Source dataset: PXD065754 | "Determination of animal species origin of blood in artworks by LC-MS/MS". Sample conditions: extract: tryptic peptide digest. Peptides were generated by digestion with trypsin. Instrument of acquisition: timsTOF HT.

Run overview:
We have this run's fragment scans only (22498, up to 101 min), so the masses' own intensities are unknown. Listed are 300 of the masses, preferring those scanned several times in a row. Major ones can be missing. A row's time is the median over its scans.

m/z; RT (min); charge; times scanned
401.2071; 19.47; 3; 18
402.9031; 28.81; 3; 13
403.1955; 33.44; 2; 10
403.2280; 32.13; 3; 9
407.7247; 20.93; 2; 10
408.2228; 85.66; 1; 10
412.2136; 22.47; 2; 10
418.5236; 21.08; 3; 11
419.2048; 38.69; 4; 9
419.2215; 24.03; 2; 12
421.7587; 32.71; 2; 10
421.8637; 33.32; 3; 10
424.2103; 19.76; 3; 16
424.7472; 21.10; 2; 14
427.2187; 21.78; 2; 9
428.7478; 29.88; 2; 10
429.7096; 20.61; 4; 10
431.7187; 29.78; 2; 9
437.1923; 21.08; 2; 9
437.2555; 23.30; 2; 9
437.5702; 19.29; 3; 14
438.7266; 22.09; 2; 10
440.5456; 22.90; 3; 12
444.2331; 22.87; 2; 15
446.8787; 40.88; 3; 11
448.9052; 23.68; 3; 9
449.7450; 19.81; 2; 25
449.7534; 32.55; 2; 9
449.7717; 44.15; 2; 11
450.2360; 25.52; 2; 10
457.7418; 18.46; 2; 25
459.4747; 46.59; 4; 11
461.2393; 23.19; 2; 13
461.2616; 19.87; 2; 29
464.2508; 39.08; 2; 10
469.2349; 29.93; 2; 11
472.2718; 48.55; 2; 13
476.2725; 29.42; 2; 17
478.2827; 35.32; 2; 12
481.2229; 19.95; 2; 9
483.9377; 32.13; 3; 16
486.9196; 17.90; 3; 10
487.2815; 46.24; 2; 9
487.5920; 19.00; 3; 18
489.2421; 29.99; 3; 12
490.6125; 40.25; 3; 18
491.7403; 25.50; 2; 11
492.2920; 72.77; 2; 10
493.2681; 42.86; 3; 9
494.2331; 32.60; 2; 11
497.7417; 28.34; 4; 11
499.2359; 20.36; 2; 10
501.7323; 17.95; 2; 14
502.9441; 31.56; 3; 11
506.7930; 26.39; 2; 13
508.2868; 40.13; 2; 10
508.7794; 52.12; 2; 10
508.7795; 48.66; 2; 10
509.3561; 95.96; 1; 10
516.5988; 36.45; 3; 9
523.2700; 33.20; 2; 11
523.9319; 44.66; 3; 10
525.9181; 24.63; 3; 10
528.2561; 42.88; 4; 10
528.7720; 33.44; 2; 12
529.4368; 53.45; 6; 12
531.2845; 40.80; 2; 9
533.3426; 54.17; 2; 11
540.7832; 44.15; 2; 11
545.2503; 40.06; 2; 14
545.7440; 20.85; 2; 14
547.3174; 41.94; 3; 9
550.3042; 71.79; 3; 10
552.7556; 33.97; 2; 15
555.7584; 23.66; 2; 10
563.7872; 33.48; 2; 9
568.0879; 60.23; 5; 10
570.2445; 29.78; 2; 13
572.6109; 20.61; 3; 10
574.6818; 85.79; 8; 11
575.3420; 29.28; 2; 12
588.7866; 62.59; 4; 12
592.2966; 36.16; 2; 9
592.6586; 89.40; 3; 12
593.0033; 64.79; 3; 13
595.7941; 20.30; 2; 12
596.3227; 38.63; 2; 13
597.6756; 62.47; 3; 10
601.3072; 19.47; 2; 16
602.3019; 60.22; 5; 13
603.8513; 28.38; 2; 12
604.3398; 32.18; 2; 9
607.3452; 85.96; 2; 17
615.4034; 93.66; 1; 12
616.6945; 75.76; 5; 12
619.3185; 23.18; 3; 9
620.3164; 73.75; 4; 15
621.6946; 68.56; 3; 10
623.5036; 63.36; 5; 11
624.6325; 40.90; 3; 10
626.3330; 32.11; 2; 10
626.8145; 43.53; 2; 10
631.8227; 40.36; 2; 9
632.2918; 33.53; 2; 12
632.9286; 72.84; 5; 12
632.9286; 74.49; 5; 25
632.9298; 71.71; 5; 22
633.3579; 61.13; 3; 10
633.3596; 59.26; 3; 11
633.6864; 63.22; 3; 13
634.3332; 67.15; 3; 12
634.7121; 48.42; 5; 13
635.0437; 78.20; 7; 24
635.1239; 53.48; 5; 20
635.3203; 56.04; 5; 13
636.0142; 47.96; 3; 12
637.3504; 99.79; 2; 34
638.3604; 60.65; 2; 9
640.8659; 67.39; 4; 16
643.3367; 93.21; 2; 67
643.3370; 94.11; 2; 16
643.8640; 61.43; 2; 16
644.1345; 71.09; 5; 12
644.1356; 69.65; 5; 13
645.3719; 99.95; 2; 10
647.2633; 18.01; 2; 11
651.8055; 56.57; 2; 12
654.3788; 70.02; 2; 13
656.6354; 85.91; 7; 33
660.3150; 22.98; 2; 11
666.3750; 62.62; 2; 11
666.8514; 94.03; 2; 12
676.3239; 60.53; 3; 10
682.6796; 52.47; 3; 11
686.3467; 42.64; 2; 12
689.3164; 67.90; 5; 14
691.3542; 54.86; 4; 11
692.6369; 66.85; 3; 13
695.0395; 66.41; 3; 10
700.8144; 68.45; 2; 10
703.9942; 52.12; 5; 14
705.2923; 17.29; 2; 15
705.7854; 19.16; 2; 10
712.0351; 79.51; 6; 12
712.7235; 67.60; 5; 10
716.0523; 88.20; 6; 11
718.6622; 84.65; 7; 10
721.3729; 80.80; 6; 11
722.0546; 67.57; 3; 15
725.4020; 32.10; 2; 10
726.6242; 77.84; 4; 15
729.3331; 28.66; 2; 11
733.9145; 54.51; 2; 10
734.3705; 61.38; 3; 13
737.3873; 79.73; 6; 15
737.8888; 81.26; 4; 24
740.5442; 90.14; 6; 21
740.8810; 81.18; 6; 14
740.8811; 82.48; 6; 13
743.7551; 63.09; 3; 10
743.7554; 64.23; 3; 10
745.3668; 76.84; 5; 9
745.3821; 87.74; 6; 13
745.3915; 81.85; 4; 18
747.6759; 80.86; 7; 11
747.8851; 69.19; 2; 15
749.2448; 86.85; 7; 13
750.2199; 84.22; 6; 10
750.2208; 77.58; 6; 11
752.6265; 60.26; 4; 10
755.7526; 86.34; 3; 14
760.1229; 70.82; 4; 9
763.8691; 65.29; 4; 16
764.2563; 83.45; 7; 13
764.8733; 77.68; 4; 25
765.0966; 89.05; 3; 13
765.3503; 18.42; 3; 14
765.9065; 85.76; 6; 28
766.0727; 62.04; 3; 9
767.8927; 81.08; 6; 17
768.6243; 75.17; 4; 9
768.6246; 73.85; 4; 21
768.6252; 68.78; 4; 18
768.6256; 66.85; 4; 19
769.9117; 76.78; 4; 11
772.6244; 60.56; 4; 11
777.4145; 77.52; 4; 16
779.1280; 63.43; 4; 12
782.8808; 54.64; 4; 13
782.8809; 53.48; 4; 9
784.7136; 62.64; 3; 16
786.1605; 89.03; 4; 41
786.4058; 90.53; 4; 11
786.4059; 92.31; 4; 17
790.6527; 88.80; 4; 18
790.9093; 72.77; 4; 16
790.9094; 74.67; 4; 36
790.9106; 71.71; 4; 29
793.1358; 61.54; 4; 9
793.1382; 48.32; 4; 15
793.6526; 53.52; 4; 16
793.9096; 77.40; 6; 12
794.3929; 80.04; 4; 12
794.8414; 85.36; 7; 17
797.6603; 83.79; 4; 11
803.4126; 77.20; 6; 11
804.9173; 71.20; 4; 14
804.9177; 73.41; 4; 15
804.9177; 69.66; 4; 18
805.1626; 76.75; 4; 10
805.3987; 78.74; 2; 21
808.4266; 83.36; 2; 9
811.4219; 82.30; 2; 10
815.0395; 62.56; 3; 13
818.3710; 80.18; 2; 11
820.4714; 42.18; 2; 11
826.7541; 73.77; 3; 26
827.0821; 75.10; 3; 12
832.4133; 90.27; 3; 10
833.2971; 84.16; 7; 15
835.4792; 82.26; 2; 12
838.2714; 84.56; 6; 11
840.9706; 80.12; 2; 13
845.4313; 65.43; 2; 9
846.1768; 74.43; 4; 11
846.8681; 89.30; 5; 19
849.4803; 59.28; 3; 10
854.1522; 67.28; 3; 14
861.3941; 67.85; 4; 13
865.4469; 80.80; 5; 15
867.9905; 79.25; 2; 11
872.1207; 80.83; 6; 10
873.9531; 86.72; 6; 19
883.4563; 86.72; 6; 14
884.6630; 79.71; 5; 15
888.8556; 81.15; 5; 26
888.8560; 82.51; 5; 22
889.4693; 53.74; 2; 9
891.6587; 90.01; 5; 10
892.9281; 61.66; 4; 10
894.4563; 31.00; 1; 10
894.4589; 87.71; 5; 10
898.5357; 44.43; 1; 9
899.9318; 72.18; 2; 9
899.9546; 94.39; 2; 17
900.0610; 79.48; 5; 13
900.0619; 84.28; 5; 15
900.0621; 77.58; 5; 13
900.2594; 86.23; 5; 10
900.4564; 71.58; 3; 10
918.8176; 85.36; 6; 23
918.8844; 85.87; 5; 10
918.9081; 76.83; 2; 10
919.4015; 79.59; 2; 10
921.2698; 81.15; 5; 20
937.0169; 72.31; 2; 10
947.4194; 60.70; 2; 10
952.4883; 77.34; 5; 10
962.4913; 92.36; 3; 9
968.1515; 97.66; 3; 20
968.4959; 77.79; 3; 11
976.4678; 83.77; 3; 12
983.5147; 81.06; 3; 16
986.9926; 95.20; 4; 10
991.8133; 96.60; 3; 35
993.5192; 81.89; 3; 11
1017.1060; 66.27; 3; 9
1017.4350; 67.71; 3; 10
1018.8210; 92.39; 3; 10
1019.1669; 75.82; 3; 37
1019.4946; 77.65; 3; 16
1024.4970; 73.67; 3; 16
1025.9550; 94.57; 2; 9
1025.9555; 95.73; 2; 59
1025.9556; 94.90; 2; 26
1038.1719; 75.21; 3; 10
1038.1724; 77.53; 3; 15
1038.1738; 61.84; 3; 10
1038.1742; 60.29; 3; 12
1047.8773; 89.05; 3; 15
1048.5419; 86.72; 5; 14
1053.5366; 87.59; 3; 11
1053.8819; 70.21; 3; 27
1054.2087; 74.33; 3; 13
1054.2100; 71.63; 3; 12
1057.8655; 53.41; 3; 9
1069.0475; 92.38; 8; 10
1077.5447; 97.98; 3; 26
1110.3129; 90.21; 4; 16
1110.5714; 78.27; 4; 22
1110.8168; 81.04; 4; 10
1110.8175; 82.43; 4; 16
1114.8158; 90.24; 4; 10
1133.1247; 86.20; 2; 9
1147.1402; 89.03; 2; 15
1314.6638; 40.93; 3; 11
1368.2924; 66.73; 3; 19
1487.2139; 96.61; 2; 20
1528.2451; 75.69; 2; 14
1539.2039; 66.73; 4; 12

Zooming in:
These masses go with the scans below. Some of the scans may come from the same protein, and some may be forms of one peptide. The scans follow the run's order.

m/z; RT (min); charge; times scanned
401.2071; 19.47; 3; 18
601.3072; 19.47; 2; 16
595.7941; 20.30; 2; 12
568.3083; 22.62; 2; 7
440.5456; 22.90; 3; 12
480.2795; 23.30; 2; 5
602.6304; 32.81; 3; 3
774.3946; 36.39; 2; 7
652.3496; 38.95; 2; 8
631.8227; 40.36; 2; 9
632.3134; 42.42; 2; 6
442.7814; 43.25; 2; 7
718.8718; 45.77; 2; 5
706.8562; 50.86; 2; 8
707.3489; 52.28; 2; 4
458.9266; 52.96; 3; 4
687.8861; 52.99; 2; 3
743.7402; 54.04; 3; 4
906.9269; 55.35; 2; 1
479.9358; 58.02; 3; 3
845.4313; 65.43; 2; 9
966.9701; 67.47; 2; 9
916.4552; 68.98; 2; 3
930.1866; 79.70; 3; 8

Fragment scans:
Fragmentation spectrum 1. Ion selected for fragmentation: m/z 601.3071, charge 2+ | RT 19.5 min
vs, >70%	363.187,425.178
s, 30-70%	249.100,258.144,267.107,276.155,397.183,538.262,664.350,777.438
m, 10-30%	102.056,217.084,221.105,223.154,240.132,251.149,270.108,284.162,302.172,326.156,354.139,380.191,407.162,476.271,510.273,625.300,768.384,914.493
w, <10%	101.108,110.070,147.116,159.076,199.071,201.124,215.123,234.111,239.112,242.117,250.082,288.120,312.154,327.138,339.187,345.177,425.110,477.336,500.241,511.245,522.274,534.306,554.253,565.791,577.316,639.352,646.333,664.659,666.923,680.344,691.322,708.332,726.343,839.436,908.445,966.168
Identified fragments:
  101.108 immonium K
  102.056 immonium E
  110.070 immonium H
  147.116 y1
  159.076 b2
  199.071 int(SE-H2O)
  201.124 int(LS)
  217.084 int(SE)
  223.154 int(HL-CO)
  249.100 int(EH-H2O)
  251.149 int(HL)
  258.144 y2-H2O
  267.107 int(EH)
  270.108 b3-H2O
  276.155 y2
  284.162 int(LST-H2O)
  288.120 b3
  302.172 int(LST)
  345.177 y3-H2O
  354.139 int(SEH)
  363.187 y3
  380.191 int(EHL)
  397.183 a4
  407.162 b4-H2O
  425.178 b4
  476.271 y4
  522.274 y9^2+
  538.262 b5
  565.791 y10^2+
  577.316 y5
  625.300 b6
  646.333 y6-H2O
  664.350 y6
  708.332 b7-H2O
  726.343 b7
  777.438 y7
  839.436 b8
  908.445 b9-H2O
  914.493 y8
Candidates, best first:
#1 ASEHLSTLSEK (prob. 99%)
Source protein: Apolipoprotein A-I (APOA1, A0ABI7YH13)

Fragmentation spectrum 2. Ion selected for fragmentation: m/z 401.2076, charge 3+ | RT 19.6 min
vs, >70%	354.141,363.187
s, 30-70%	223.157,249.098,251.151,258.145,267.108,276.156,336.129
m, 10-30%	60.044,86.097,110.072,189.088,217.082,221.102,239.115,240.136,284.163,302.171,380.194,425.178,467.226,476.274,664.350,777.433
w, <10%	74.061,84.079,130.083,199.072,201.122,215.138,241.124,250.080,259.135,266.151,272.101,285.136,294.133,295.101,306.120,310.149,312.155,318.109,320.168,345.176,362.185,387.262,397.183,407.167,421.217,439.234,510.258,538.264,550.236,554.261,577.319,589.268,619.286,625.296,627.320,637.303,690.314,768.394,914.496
Same neutral mass as scan 1, at another charge and at about the same time. Recurring here: that scan's b6, y2, y3, y4, y5, y6, y7 and y8.
Identified fragments:
  60.044 immonium S
  74.061 y1^2+
  86.097 immonium L/I
  110.072 immonium H
  258.145 y2-H2O
  276.156 y2
  284.163 int(LST-H2O)
  302.171 int(LST)
  336.129 int(SEH-H2O)
  345.176 y3-H2O
  354.141 int(SEH)
  362.185 int(EHL-H2O)
  363.187 y3
  380.194 int(EHL)
  397.183 a4
  407.167 b4-H2O
  425.178 b4
  439.234 int(HLST)
  467.226 int(SEHL)
  476.274 y4
  538.264 b5
  577.319 y5
  625.296 b6
  664.350 y6
  777.433 y7
  914.496 y8
Candidates, best first:
#1 ASEHLSTLSEK (prob. 99%)
Source protein: Apolipoprotein A-I (APOA1, A0ABI7YH13)

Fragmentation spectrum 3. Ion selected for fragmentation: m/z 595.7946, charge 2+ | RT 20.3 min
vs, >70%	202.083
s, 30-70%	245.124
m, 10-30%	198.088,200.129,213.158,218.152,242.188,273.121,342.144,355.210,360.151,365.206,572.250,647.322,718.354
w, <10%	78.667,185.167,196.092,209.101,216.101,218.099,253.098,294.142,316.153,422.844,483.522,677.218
Identified fragments:
  202.083 b3
  218.152 y2
  245.124 a4
  273.121 b4
  342.144 b5-H2O
  355.210 y3
  360.151 b5
  647.322 y5
  718.354 y6
Candidates, best first:
#1 SGGASLAEYHAK (prob. 99%)
Source protein: Apolipoprotein A-I (APOA1, A0ABI7YH13)

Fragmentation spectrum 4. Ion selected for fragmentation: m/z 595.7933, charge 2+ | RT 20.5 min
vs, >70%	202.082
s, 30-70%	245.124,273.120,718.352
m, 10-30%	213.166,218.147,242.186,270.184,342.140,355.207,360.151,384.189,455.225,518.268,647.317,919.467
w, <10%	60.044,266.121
Same precursor as scan 3 and at about the same time. The peaks in common include that scan's b3, b4, b5, y2, y3, y5 and y6.
Identified fragments:
  60.044 a1
  202.082 b3
  218.147 y2
  245.124 a4
  273.120 b4
  342.140 b5-H2O
  355.207 y3
  360.151 b5
  455.225 b6-H2O
  518.268 y4
  647.317 y5
  718.352 y6
Candidates, best first:
#1 SGGASLAEYHAK (prob. 99%)
Source protein: Apolipoprotein A-I (APOA1, A0ABI7YH13)

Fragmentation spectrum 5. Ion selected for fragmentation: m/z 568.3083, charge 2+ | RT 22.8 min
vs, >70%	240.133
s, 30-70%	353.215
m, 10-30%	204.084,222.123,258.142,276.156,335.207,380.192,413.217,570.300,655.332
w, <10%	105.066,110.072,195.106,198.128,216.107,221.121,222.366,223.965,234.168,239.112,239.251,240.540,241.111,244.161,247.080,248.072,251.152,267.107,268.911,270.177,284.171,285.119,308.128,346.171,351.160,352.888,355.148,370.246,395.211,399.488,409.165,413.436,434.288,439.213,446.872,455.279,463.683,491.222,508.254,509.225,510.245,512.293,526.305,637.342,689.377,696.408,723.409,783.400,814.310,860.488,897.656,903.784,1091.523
Identified fragments:
  110.072 immonium H
  222.123 b2-H2O
  239.112 int(HE-CO)
  240.133 b2
  251.152 int(LH)
  258.142 y2-H2O
  267.107 int(HE)
  276.156 y2
  335.207 b3-H2O
  353.215 b3
  370.246 int(KLQ)
  380.192 int(ELH)
  395.211 y3-H2O
  413.217 y3
  508.254 int(QELH)
  526.305 y4
  637.342 y5-H2O
  655.332 y5
  723.409 b6
  783.400 y6
Candidates, best first:
#1 [Gln->pyro-Glu]-QKLQELHEK (prob. 99%)
Source protein: Apolipoprotein A-I (APOA1, A0ABI7YH13)

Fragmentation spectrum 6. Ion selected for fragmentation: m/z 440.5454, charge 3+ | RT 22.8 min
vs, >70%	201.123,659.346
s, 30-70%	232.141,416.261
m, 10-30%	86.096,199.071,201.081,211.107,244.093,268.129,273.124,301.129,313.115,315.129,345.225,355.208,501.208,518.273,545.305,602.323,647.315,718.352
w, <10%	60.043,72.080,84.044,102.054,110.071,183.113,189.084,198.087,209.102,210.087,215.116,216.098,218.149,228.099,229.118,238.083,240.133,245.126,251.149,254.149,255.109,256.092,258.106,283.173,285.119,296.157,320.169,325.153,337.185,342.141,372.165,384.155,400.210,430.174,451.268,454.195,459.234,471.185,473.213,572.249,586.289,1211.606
Compared with scan 3, this peptide measures about 129.04 Da heavier. Recurring here: that scan's y2, y3, y5 and y6.
Identified fragments:
  84.044 immonium E-H2O
  86.096 immonium L/I
  102.054 a1
  110.071 immonium H
  189.084 a2
  198.087 int(GAS-H2O)
  199.071 b2-H2O
  201.123 y2-NH3
  216.098 int(GAS)
  218.149 y2
  256.092 b3-H2O
  313.115 b4-H2O
  355.208 y3
  372.165 int(YHA)
  384.155 b5-H2O
  430.174 int(EYH)
  471.185 b6-H2O
  501.208 int(AEYH)
  518.273 y4
  647.315 y5
  718.352 y6
Candidates, best first:
#1 ESGGASLAEYHAK (prob. 90%)
Source protein: Apolipoprotein A-I (APOA1, A0ABI7YH13)

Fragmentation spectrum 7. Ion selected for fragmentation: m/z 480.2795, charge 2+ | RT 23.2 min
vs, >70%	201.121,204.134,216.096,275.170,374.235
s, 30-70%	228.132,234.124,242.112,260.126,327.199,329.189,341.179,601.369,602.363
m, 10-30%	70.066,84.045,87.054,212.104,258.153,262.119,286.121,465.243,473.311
Identified fragments:
  84.045 immonium Q-NH3
  204.134 y2
  242.112 b3-H2O
  260.126 b3
  275.170 y3
  341.179 b4-H2O
  374.235 y4
  473.311 y5
  601.369 y6
Candidates, best first:
#1 SATVQVVAGK (prob. 99%)
Source protein: Cystatin kininogen-type domain-containing protein (KNG1, A0ABI7ZEX4)

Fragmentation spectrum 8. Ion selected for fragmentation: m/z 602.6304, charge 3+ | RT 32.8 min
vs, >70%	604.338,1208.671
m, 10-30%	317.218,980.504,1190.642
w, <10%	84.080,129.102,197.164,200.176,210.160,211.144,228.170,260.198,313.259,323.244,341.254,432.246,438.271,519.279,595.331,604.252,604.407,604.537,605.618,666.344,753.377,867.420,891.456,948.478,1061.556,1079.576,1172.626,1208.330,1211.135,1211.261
Identified fragments: none
Candidates, best first:
#1 HAALQTTSAGSGSFTDVR (prob. 60%)
#2 something else (prob. 40%)
Source protein: Fibronectin (FN1, A0ABI7ZUC0), if the peptide is right

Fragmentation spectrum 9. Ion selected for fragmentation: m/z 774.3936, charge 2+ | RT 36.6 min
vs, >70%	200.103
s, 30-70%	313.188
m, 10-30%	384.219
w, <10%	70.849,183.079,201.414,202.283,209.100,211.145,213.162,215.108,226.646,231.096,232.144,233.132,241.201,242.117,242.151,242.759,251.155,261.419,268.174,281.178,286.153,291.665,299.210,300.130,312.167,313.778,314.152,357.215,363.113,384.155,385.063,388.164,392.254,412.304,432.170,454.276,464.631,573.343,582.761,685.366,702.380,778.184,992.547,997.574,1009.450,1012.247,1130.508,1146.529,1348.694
Identified fragments:
  183.079 b2-NH3
  200.103 b2
  242.151 int(QL)
  286.153 y2-H2O
  313.188 b3
  384.219 b4
  573.343 y4
  685.366 y5-NH3
  702.380 y5
  1348.694 y11
Candidates, best first:
#1 AQLAPYSDELRER (prob. 90%)
Source protein: Apolipoprotein A-I (APOA1, A0ABI7YH13)

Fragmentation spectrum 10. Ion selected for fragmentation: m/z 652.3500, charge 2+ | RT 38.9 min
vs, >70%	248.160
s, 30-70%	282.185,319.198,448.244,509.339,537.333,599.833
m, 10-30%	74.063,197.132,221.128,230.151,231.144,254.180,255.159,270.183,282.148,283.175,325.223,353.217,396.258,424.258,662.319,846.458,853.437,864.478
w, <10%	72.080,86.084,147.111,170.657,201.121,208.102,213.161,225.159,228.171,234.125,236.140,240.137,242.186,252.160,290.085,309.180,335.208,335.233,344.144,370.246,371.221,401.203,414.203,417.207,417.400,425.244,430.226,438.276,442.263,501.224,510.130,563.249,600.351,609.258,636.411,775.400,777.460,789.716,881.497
Identified fragments:
  72.080 immonium V
  147.111 y1
  230.151 y2-H2O
  242.186 a3
  248.160 y2
  270.183 b3
  319.198 y3
  344.144 int(VDE)
  430.226 y4-H2O
  448.244 y4
  846.458 y8
Candidates, best first:
#1 VGLM[Carbamidomethyl]AIVDEATK (prob. 40%)
#2 something else (prob. 60%)
Source protein: Apolipoprotein A-I (APOA1, A0ABI7YH13), if the peptide is right

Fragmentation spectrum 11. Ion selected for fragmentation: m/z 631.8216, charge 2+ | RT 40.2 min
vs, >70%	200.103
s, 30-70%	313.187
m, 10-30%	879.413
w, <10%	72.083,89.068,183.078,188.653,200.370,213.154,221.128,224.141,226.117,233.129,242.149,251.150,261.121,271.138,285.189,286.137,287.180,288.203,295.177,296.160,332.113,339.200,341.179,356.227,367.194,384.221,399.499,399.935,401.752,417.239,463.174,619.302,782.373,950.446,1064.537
Against scan 9, this peptide measures about 285.14 Da lighter. The peaks in common include scan 9's b2, b3 and b4. Shifted by that mass: that scan's y4 to 288.203 (y2 here), y5 to 417.239 (y3 here).
Identified fragments:
  183.078 b2-NH3
  200.103 b2
  233.129 int(PY-CO)
  242.149 int(QL)
  261.121 int(PY)
  285.189 a3
  288.203 y2
  295.177 b3-H2O
  296.160 b3-NH3
  313.187 b3
  356.227 a4
  367.194 b4-NH3
  384.221 b4
  417.239 y3
  619.302 y5
  782.373 y6
  879.413 y7
  950.446 y8
Candidates, best first:
#1 AQLAPYSDELR (prob. 99%)
Source protein: Apolipoprotein A-I (APOA1, A0ABI7YH13)

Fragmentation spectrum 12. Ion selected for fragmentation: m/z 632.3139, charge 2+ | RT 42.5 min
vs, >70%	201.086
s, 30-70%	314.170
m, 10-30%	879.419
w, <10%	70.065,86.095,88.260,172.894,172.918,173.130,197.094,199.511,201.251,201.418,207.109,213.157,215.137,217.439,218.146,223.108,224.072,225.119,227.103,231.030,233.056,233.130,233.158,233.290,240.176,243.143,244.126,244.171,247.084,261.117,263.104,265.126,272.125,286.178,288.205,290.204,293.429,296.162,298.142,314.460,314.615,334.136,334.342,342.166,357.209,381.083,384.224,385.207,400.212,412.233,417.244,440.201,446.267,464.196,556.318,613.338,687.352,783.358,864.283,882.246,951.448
Against scan 11, the neutral mass is about 0.98 Da heavier. Shared peaks include scan 11's y2, y3 and y7. Moved by the same mass: that scan's b2 to 201.086, b3 to 314.170, b4 to 385.207.
Identified fragments:
  70.065 immonium P
  86.095 immonium L/I
  201.086 b2
  286.178 a3
  288.205 y2
  296.162 b3-H2O
  314.170 b3
  357.209 a4
  385.207 b4
  417.244 y3
  879.419 y7
Candidates, best first:
#1 AQ[Deamidated]LAPYSDELR (prob. 90%)
Source protein: Apolipoprotein A-I (APOA1, A0ABI7YH13)

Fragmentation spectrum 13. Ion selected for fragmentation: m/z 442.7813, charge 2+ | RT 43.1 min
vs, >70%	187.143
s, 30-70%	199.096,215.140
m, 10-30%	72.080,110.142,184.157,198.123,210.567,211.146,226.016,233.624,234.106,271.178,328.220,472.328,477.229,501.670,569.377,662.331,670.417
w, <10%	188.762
Identified fragments:
  187.143 a2
  211.146 int(PL)
  215.140 b2
  271.178 y2-NH3
  472.328 y4
  569.377 y5
  670.417 y6
Candidates, best first:
#1 TLTPLALR (prob. 65%)
#2 something else (prob. 35%)
Source protein: Ankyrin 1 (ANK1, A0ABI8A0S6), if the peptide is right

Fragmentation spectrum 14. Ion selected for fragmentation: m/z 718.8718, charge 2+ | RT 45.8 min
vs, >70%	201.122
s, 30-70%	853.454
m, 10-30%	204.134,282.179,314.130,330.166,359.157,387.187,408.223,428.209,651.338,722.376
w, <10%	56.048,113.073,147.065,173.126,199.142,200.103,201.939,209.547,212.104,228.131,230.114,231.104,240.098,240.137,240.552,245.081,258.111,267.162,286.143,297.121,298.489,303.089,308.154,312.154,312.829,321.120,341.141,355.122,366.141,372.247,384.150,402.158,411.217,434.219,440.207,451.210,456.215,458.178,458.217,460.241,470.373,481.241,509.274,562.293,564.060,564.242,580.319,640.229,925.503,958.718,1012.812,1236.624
Identified fragments:
  173.126 a2
  201.122 b2
  204.134 y2
  212.104 int(ATG-H2O)
  230.114 int(ATG)
  312.154 b3-H2O
  330.166 b3
  387.187 b4
  408.223 y4
  440.207 b5-H2O
  458.217 b5
  509.274 y5
  562.293 y6-H2O
  580.319 y6
  651.338 y7
  722.376 y8
  1236.624 y14
Candidates, best first:
#1 TVEGAGSIAAATGFGK (prob. 99%)
Source protein: Alpha-synuclein (SNCA, Q3I5G7, Sus scrofa)

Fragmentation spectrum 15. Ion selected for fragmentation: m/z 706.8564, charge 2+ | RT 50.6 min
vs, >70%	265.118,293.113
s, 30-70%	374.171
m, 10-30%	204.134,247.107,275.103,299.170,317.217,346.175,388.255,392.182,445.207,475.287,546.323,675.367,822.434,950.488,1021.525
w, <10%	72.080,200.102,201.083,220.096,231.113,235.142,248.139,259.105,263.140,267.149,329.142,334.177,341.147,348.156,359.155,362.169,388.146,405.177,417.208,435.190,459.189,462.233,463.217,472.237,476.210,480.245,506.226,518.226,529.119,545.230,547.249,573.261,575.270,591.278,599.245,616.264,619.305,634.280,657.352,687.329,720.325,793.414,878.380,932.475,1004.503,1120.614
Identified fragments:
  72.080 immonium V
  200.102 int(AQ)
  204.134 y2
  235.142 int(YV-CO)
  263.140 int(YV)
  265.118 a2
  275.103 b2-H2O
  293.113 b2
  299.170 int(VAQ)
  317.217 y3
  334.177 int(YVA)
  348.156 int(FEA)
  359.155 int(EASA)
  374.171 b3-H2O
  388.255 y4
  392.182 b3
  405.177 int(QFE)
  435.190 int(FEAS)
  445.207 b4-H2O
  462.233 int(YVAQ)
  463.217 b4
  475.287 y5
  476.210 int(AQFE)
  546.323 y6
  573.261 b5-H2O
  591.278 b5
  657.352 y7-H2O
  675.367 y7
  720.325 b6-H2O
  822.434 y8
  932.475 y9-H2O
  950.488 y9
  1004.503 y10-NH3
  1021.525 y10
Candidates, best first:
#1 EYVAQFEASALGK (prob. 99%)
Source protein: Apolipoprotein A-I (APOA1, A0ABI7YH13)

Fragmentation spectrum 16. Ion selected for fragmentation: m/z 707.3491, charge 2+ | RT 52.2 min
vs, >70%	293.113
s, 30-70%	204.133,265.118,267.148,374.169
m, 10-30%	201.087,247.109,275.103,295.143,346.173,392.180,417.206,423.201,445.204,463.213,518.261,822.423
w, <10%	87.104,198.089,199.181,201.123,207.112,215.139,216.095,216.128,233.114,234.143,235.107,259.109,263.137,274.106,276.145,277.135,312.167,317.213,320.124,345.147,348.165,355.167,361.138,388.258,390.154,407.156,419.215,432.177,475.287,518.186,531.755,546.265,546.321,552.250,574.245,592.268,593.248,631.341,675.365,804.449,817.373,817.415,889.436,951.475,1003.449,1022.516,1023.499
Compared with scan 15, the neutral mass is about 0.99 Da heavier. Recurring here: that scan's b4, y2, y3, y4, y5, y6, y7 and y8. Shifted by that mass: scan 15's b5 to 592.268, y9 to 951.475, y10 to 1022.516.
Identified fragments:
  201.087 int(AQ[Deamidated])
  204.133 y2
  263.137 int(YV)
  265.118 a2
  275.103 b2-H2O
  293.113 b2
  317.213 y3
  374.169 b3-H2O
  388.258 y4
  392.180 b3
  445.204 b4-H2O
  463.213 b4
  475.287 y5
  546.321 y6
  574.245 b5-H2O
  592.268 b5
  675.365 y7
  822.423 y8
  951.475 y9
  1022.516 y10
Candidates, best first:
#1 EYVAQ[Deamidated]FEASALGK (prob. 99%)
Source protein: Apolipoprotein A-I (APOA1, A0ABI7YH13)

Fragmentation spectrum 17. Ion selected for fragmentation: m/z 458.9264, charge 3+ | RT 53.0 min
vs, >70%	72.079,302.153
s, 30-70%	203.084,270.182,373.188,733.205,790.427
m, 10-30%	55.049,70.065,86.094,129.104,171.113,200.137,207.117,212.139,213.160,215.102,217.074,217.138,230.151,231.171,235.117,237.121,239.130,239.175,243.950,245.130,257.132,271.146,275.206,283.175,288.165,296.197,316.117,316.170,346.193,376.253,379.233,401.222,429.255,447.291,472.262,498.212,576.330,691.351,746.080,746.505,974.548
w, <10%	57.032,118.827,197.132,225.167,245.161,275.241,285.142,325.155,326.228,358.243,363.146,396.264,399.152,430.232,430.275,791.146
Identified fragments:
  72.079 immonium V
  86.094 immonium L/I
  129.104 a2
  270.182 b3
  275.206 y2
  302.153 int(GLM)
  316.170 int(LMA)
  358.243 y3-H2O
  373.188 int(GLMA)
  376.253 y3
  401.222 b4
  429.255 int(LMAI)
  447.291 y4
  472.262 b5
  576.330 y5
  691.351 y6
  790.427 y7
  974.548 y9
Candidates, best first:
#1 VGLMAIVDEATKK (prob. 99%)
Source protein: Apolipoprotein A-I (APOA1, A0ABI7YH13)

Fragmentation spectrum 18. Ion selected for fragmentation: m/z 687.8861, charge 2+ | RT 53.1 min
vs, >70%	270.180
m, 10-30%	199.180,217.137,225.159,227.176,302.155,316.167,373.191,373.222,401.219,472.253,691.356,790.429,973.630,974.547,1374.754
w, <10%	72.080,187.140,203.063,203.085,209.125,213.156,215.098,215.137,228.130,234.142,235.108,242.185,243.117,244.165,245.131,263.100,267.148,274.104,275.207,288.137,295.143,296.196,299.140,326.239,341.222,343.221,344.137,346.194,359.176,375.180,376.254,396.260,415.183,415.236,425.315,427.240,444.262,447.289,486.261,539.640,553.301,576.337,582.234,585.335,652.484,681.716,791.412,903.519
Same neutral mass as scan 17, in a different charge state and at about the same time. The peaks in common include that scan's b5, y2, y3, y4, y5, y6, y7 and y9.
Identified fragments:
  72.080 immonium V
  203.085 int(MA)
  217.137 int(LM-CO)
  242.185 a3
  245.131 int(LM)
  270.180 b3
  275.207 y2
  302.155 int(GLM)
  316.167 int(LMA)
  373.191 int(GLMA)
  376.254 y3
  401.219 b4
  415.183 int(VDEA)
  415.236 int(MAIV)
  444.262 a5
  447.289 y4
  472.253 b5
  553.301 y10^2+
  576.337 y5
  585.335 b6
  691.356 y6
  790.429 y7
  903.519 y8
  974.547 y9
  1374.754 p
Candidates, best first:
#1 VGLMAIVDEATKK (prob. 99%)
Source protein: Apolipoprotein A-I (APOA1, A0ABI7YH13)

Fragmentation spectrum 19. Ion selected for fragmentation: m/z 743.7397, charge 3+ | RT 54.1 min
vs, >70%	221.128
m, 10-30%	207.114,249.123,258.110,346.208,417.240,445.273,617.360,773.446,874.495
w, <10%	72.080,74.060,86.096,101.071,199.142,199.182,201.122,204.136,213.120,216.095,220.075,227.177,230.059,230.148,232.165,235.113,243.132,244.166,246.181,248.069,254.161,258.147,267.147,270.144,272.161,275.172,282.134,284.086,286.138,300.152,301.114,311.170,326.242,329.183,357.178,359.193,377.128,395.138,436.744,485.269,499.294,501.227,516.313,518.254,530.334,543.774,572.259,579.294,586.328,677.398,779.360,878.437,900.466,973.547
Identified fragments:
  72.080 immonium V
  74.060 y1^2+
  101.071 immonium Q
  213.120 b2-NH3
  230.148 b2
  258.110 int(GEA)
  258.147 y2-NH3
  272.161 int(VTA)
  275.172 y2
  286.138 int(VGE)
  329.183 y3-NH3
  346.208 y3
  357.178 int(EQV)
  359.193 b3
  445.273 y4
  485.269 int(KEQV)
  499.294 y5-NH3
  516.313 y5
  543.774 b10^2+
  579.294 b11^2+
  586.328 b5
  617.360 y6
  773.446 y8
  874.495 y9
  900.466 b8
Candidates, best first:
#1 TKEQVTNVGEAVVTGVTAVAQK (prob. 99%)
Source protein: Alpha-synuclein (SNCA, Q3I5G7, Sus scrofa)

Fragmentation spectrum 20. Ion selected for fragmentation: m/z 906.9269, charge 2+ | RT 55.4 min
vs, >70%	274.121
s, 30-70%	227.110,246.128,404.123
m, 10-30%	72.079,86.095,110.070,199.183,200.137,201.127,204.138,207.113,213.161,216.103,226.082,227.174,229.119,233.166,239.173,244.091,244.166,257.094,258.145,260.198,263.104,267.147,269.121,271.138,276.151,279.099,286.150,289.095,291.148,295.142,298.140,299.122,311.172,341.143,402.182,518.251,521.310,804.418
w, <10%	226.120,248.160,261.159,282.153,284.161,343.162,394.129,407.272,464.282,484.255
Identified fragments:
  86.095 immonium L/I
  226.082 int(EGG-H2O)
  244.091 int(EGG)
  246.128 a2
  260.198 y2
  274.121 b2
  394.129 int(DYD)
  402.182 b3
  404.123 int(C[Carbamidomethyl]QD)
  407.272 y3
  464.282 y4
  521.310 y5
  804.418 y8
Candidates, best first:
#1 LC[Carbamidomethyl]QDYDTIGPEGGFLK (prob. 90%)
Source protein: Ankyrin 1 (ANK1, A0ABI8A0S6)

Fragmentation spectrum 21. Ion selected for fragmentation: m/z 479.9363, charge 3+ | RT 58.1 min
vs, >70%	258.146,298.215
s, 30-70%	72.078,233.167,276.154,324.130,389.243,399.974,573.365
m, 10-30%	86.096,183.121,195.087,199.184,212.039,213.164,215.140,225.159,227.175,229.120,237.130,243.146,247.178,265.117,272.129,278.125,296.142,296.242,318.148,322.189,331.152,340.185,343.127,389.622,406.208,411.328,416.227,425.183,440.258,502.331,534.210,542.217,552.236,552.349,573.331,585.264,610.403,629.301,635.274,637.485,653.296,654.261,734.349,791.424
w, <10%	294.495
Identified fragments:
  86.096 immonium L/I
  258.146 y2-H2O
  276.154 y2
  296.142 a3
  298.215 int(LAL)
  318.148 b6-H2O^2+
  324.130 b3
  389.243 y3
  502.331 y4
  552.236 b5
  573.365 y5
  635.274 b6-H2O
  653.296 b6
  734.349 b7-H2O
Candidates, best first:
#1 EGHVETVLALLEK (prob. 99%)
Source protein: Ankyrin 1 (ANK1, A0ABI8A0S6)

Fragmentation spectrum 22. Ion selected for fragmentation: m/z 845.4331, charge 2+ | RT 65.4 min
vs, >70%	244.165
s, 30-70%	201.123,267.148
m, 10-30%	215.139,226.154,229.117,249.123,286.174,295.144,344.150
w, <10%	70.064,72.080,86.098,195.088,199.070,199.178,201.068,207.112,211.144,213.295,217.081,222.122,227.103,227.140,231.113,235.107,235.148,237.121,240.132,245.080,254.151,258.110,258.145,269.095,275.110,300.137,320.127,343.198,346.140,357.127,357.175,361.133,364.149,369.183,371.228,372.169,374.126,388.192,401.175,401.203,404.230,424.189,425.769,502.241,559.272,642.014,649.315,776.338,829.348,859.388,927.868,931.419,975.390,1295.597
Identified fragments:
  70.064 immonium P
  72.080 immonium V
  86.098 immonium L/I
  201.123 a2
  226.154 y2-H2O
  227.140 y2-NH3
  229.117 b2
  244.165 y2
  344.150 b3
  371.228 int(KEL)
Candidates, best first:
#1 DIDEEKELLDFVPK (prob. 60%)
#2 something else (prob. 40%)
Source protein: Ankyrin 1 (ANK1, A0ABI8A0S6), if the peptide is right

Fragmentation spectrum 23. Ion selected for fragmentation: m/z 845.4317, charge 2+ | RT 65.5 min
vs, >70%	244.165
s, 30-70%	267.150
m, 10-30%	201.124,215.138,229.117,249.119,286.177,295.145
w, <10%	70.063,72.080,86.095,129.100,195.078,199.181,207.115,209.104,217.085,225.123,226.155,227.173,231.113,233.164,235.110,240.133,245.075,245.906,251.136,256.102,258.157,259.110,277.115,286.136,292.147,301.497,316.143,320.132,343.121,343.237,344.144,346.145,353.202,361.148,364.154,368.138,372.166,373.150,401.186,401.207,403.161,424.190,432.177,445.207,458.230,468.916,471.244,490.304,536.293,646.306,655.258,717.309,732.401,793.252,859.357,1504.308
Identified fragments:
  70.063 immonium P
  72.080 immonium V
  86.095 immonium L/I
  129.100 y1-H2O
  201.124 a2
  226.155 y2-H2O
  229.117 b2
  244.165 y2
  343.237 y3
  344.144 b3
  471.244 int(ELLD)
  490.304 y4
  859.357 b7
Candidates, best first:
#1 DIDEEKELLDFVPK (prob. 90%)
Source protein: Ankyrin 1 (ANK1, A0ABI8A0S6)

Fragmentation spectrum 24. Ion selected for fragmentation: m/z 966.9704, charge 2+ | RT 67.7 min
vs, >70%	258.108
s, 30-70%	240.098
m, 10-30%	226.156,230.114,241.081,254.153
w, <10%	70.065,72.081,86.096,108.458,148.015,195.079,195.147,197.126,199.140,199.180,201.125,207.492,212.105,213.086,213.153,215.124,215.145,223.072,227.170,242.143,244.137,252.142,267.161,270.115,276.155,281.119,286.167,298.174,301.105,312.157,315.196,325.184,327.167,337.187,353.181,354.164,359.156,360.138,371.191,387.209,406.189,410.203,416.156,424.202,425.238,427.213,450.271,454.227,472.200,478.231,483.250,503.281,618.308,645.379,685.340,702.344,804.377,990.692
Identified fragments:
  70.065 immonium P
  72.081 immonium V
  86.096 immonium L/I
  197.126 int(PV)
  201.125 int(VT)
  230.114 a2
  240.098 b2-H2O
  241.081 b2-NH3
  258.108 b2
  276.155 y2
  298.174 int(PVT)
  353.181 b3-H2O
  354.164 b3-NH3
  359.156 int(TQE)
  371.191 b3
  410.203 b4-H2O
  416.156 int(WDN)
  472.200 int(DNLE)
  503.281 y4
  618.308 y5
  702.344 int(PVTQEF)
Candidates, best first:
#1 EQIGPVTQEFWDNLEK (prob. 80%)
#2 EQLGPVTQEFWDNLEK (prob. 10%)
The sequence fits with Ile and with Leu.
Source protein: Apolipoprotein A-I (APOA1, A0ABI7YH13)

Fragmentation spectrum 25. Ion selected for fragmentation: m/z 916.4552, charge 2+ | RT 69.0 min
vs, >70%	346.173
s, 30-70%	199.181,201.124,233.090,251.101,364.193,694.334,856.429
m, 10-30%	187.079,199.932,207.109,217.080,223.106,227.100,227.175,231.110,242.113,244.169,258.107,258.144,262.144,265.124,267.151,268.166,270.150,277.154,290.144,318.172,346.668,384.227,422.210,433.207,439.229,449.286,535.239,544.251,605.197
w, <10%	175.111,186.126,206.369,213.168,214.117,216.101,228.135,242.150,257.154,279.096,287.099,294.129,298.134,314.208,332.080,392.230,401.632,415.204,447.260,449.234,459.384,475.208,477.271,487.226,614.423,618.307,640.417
Identified fragments: none
Candidates, best first: no peptide assigned

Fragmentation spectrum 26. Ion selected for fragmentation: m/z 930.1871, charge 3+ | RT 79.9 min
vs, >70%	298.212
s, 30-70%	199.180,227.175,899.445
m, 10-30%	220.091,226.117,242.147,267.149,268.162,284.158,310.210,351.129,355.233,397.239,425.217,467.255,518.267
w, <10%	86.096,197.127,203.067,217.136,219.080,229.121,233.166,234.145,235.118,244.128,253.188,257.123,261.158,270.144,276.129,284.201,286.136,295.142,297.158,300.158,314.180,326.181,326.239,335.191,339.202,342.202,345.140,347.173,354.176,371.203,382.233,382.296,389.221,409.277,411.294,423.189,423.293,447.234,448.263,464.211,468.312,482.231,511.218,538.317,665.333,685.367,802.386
Identified fragments:
  86.096 immonium L/I
  199.180 a2
  226.117 int(GPA)
  227.175 b2
  242.147 int(ALG)
  257.123 int(GAQ)
  284.158 int(SPV)
  298.212 b3
  310.210 int(PVI)
  339.202 int(ALGP)
  342.202 int(IVE)
  347.173 int(AQF)
  355.233 int(IALG)
  409.277 int(PVIV)
  411.294 b4
  447.234 y4
  468.312 b5
  518.267 y5
  538.317 int(PVIVE)
  665.333 y6
  802.386 y7
  899.445 y8
Candidates, best first:
#1 IIALGPAGAQFLSPVIVEIPHFASQGR (prob. 90%)
Source protein: Ankyrin 1 (ANK1, A0ABI8A0S6)

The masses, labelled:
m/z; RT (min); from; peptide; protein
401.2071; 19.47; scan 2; ASEHLSTLSEK; APOA1
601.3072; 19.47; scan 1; ASEHLSTLSEK; APOA1
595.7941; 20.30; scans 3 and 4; SGGASLAEYHAK; APOA1
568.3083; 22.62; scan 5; [Gln->pyro-Glu]-QKLQELHEK; APOA1
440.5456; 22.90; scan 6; ESGGASLAEYHAK; APOA1
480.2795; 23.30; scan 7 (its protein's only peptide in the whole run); SATVQVVAGK; KNG1 (rests on one peptide)
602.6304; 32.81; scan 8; HAALQTTSAGSGSFTDVR (uncertain); FN1, if the peptide is right
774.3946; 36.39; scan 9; AQLAPYSDELRER; APOA1
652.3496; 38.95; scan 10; VGLM[Carbamidomethyl]AIVDEATK (only a guess); APOA1, if the peptide is right
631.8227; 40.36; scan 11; AQLAPYSDELR; APOA1
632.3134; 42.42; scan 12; AQ[Deamidated]LAPYSDELR; APOA1
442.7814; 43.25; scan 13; TLTPLALR (uncertain); ANK1, if the peptide is right
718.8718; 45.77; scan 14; TVEGAGSIAAATGFGK; SNCA
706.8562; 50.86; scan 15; EYVAQFEASALGK; APOA1
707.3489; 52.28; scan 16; EYVAQ[Deamidated]FEASALGK; APOA1
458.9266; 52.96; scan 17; VGLMAIVDEATKK; APOA1
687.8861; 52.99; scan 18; VGLMAIVDEATKK; APOA1
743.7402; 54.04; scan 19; TKEQVTNVGEAVVTGVTAVAQK; SNCA
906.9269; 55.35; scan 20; LC[Carbamidomethyl]QDYDTIGPEGGFLK; ANK1
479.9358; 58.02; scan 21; EGHVETVLALLEK; ANK1
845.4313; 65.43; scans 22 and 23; DIDEEKELLDFVPK; ANK1
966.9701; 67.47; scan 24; EQIGPVTQEFWDNLEK (I or L uncertain); APOA1
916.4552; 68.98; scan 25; unknown; -
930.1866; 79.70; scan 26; IIALGPAGAQFLSPVIVEIPHFASQGR; ANK1

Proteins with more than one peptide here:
- Scans 1, 2, 3, 4, 5, 6, 9, 11, 12, 15, 16, 17, 18 and 24: 9 peptides of Apolipoprotein A-I (APOA1, A0ABI7YH13). These scans cover residues 101-113, 135-150, 205-213, 234-246, 256-279 and 300-312 of its 316 residues. Scan 10 may belong here too.
- Scans 14 and 19: 2 peptides of Alpha-synuclein (SNCA, Q3I5G7, Sus scrofa). These scans cover residues 59-96 of its 140 residues.
- Scans 20, 21, 23 and 26: 4 peptides of Ankyrin 1 (ANK1, A0ABI8A0S6). These scans cover residues 546-558, 876-889, 1015-1041 and 1109-1124 of its 1947 residues. Scans 13 and 22 may belong here too.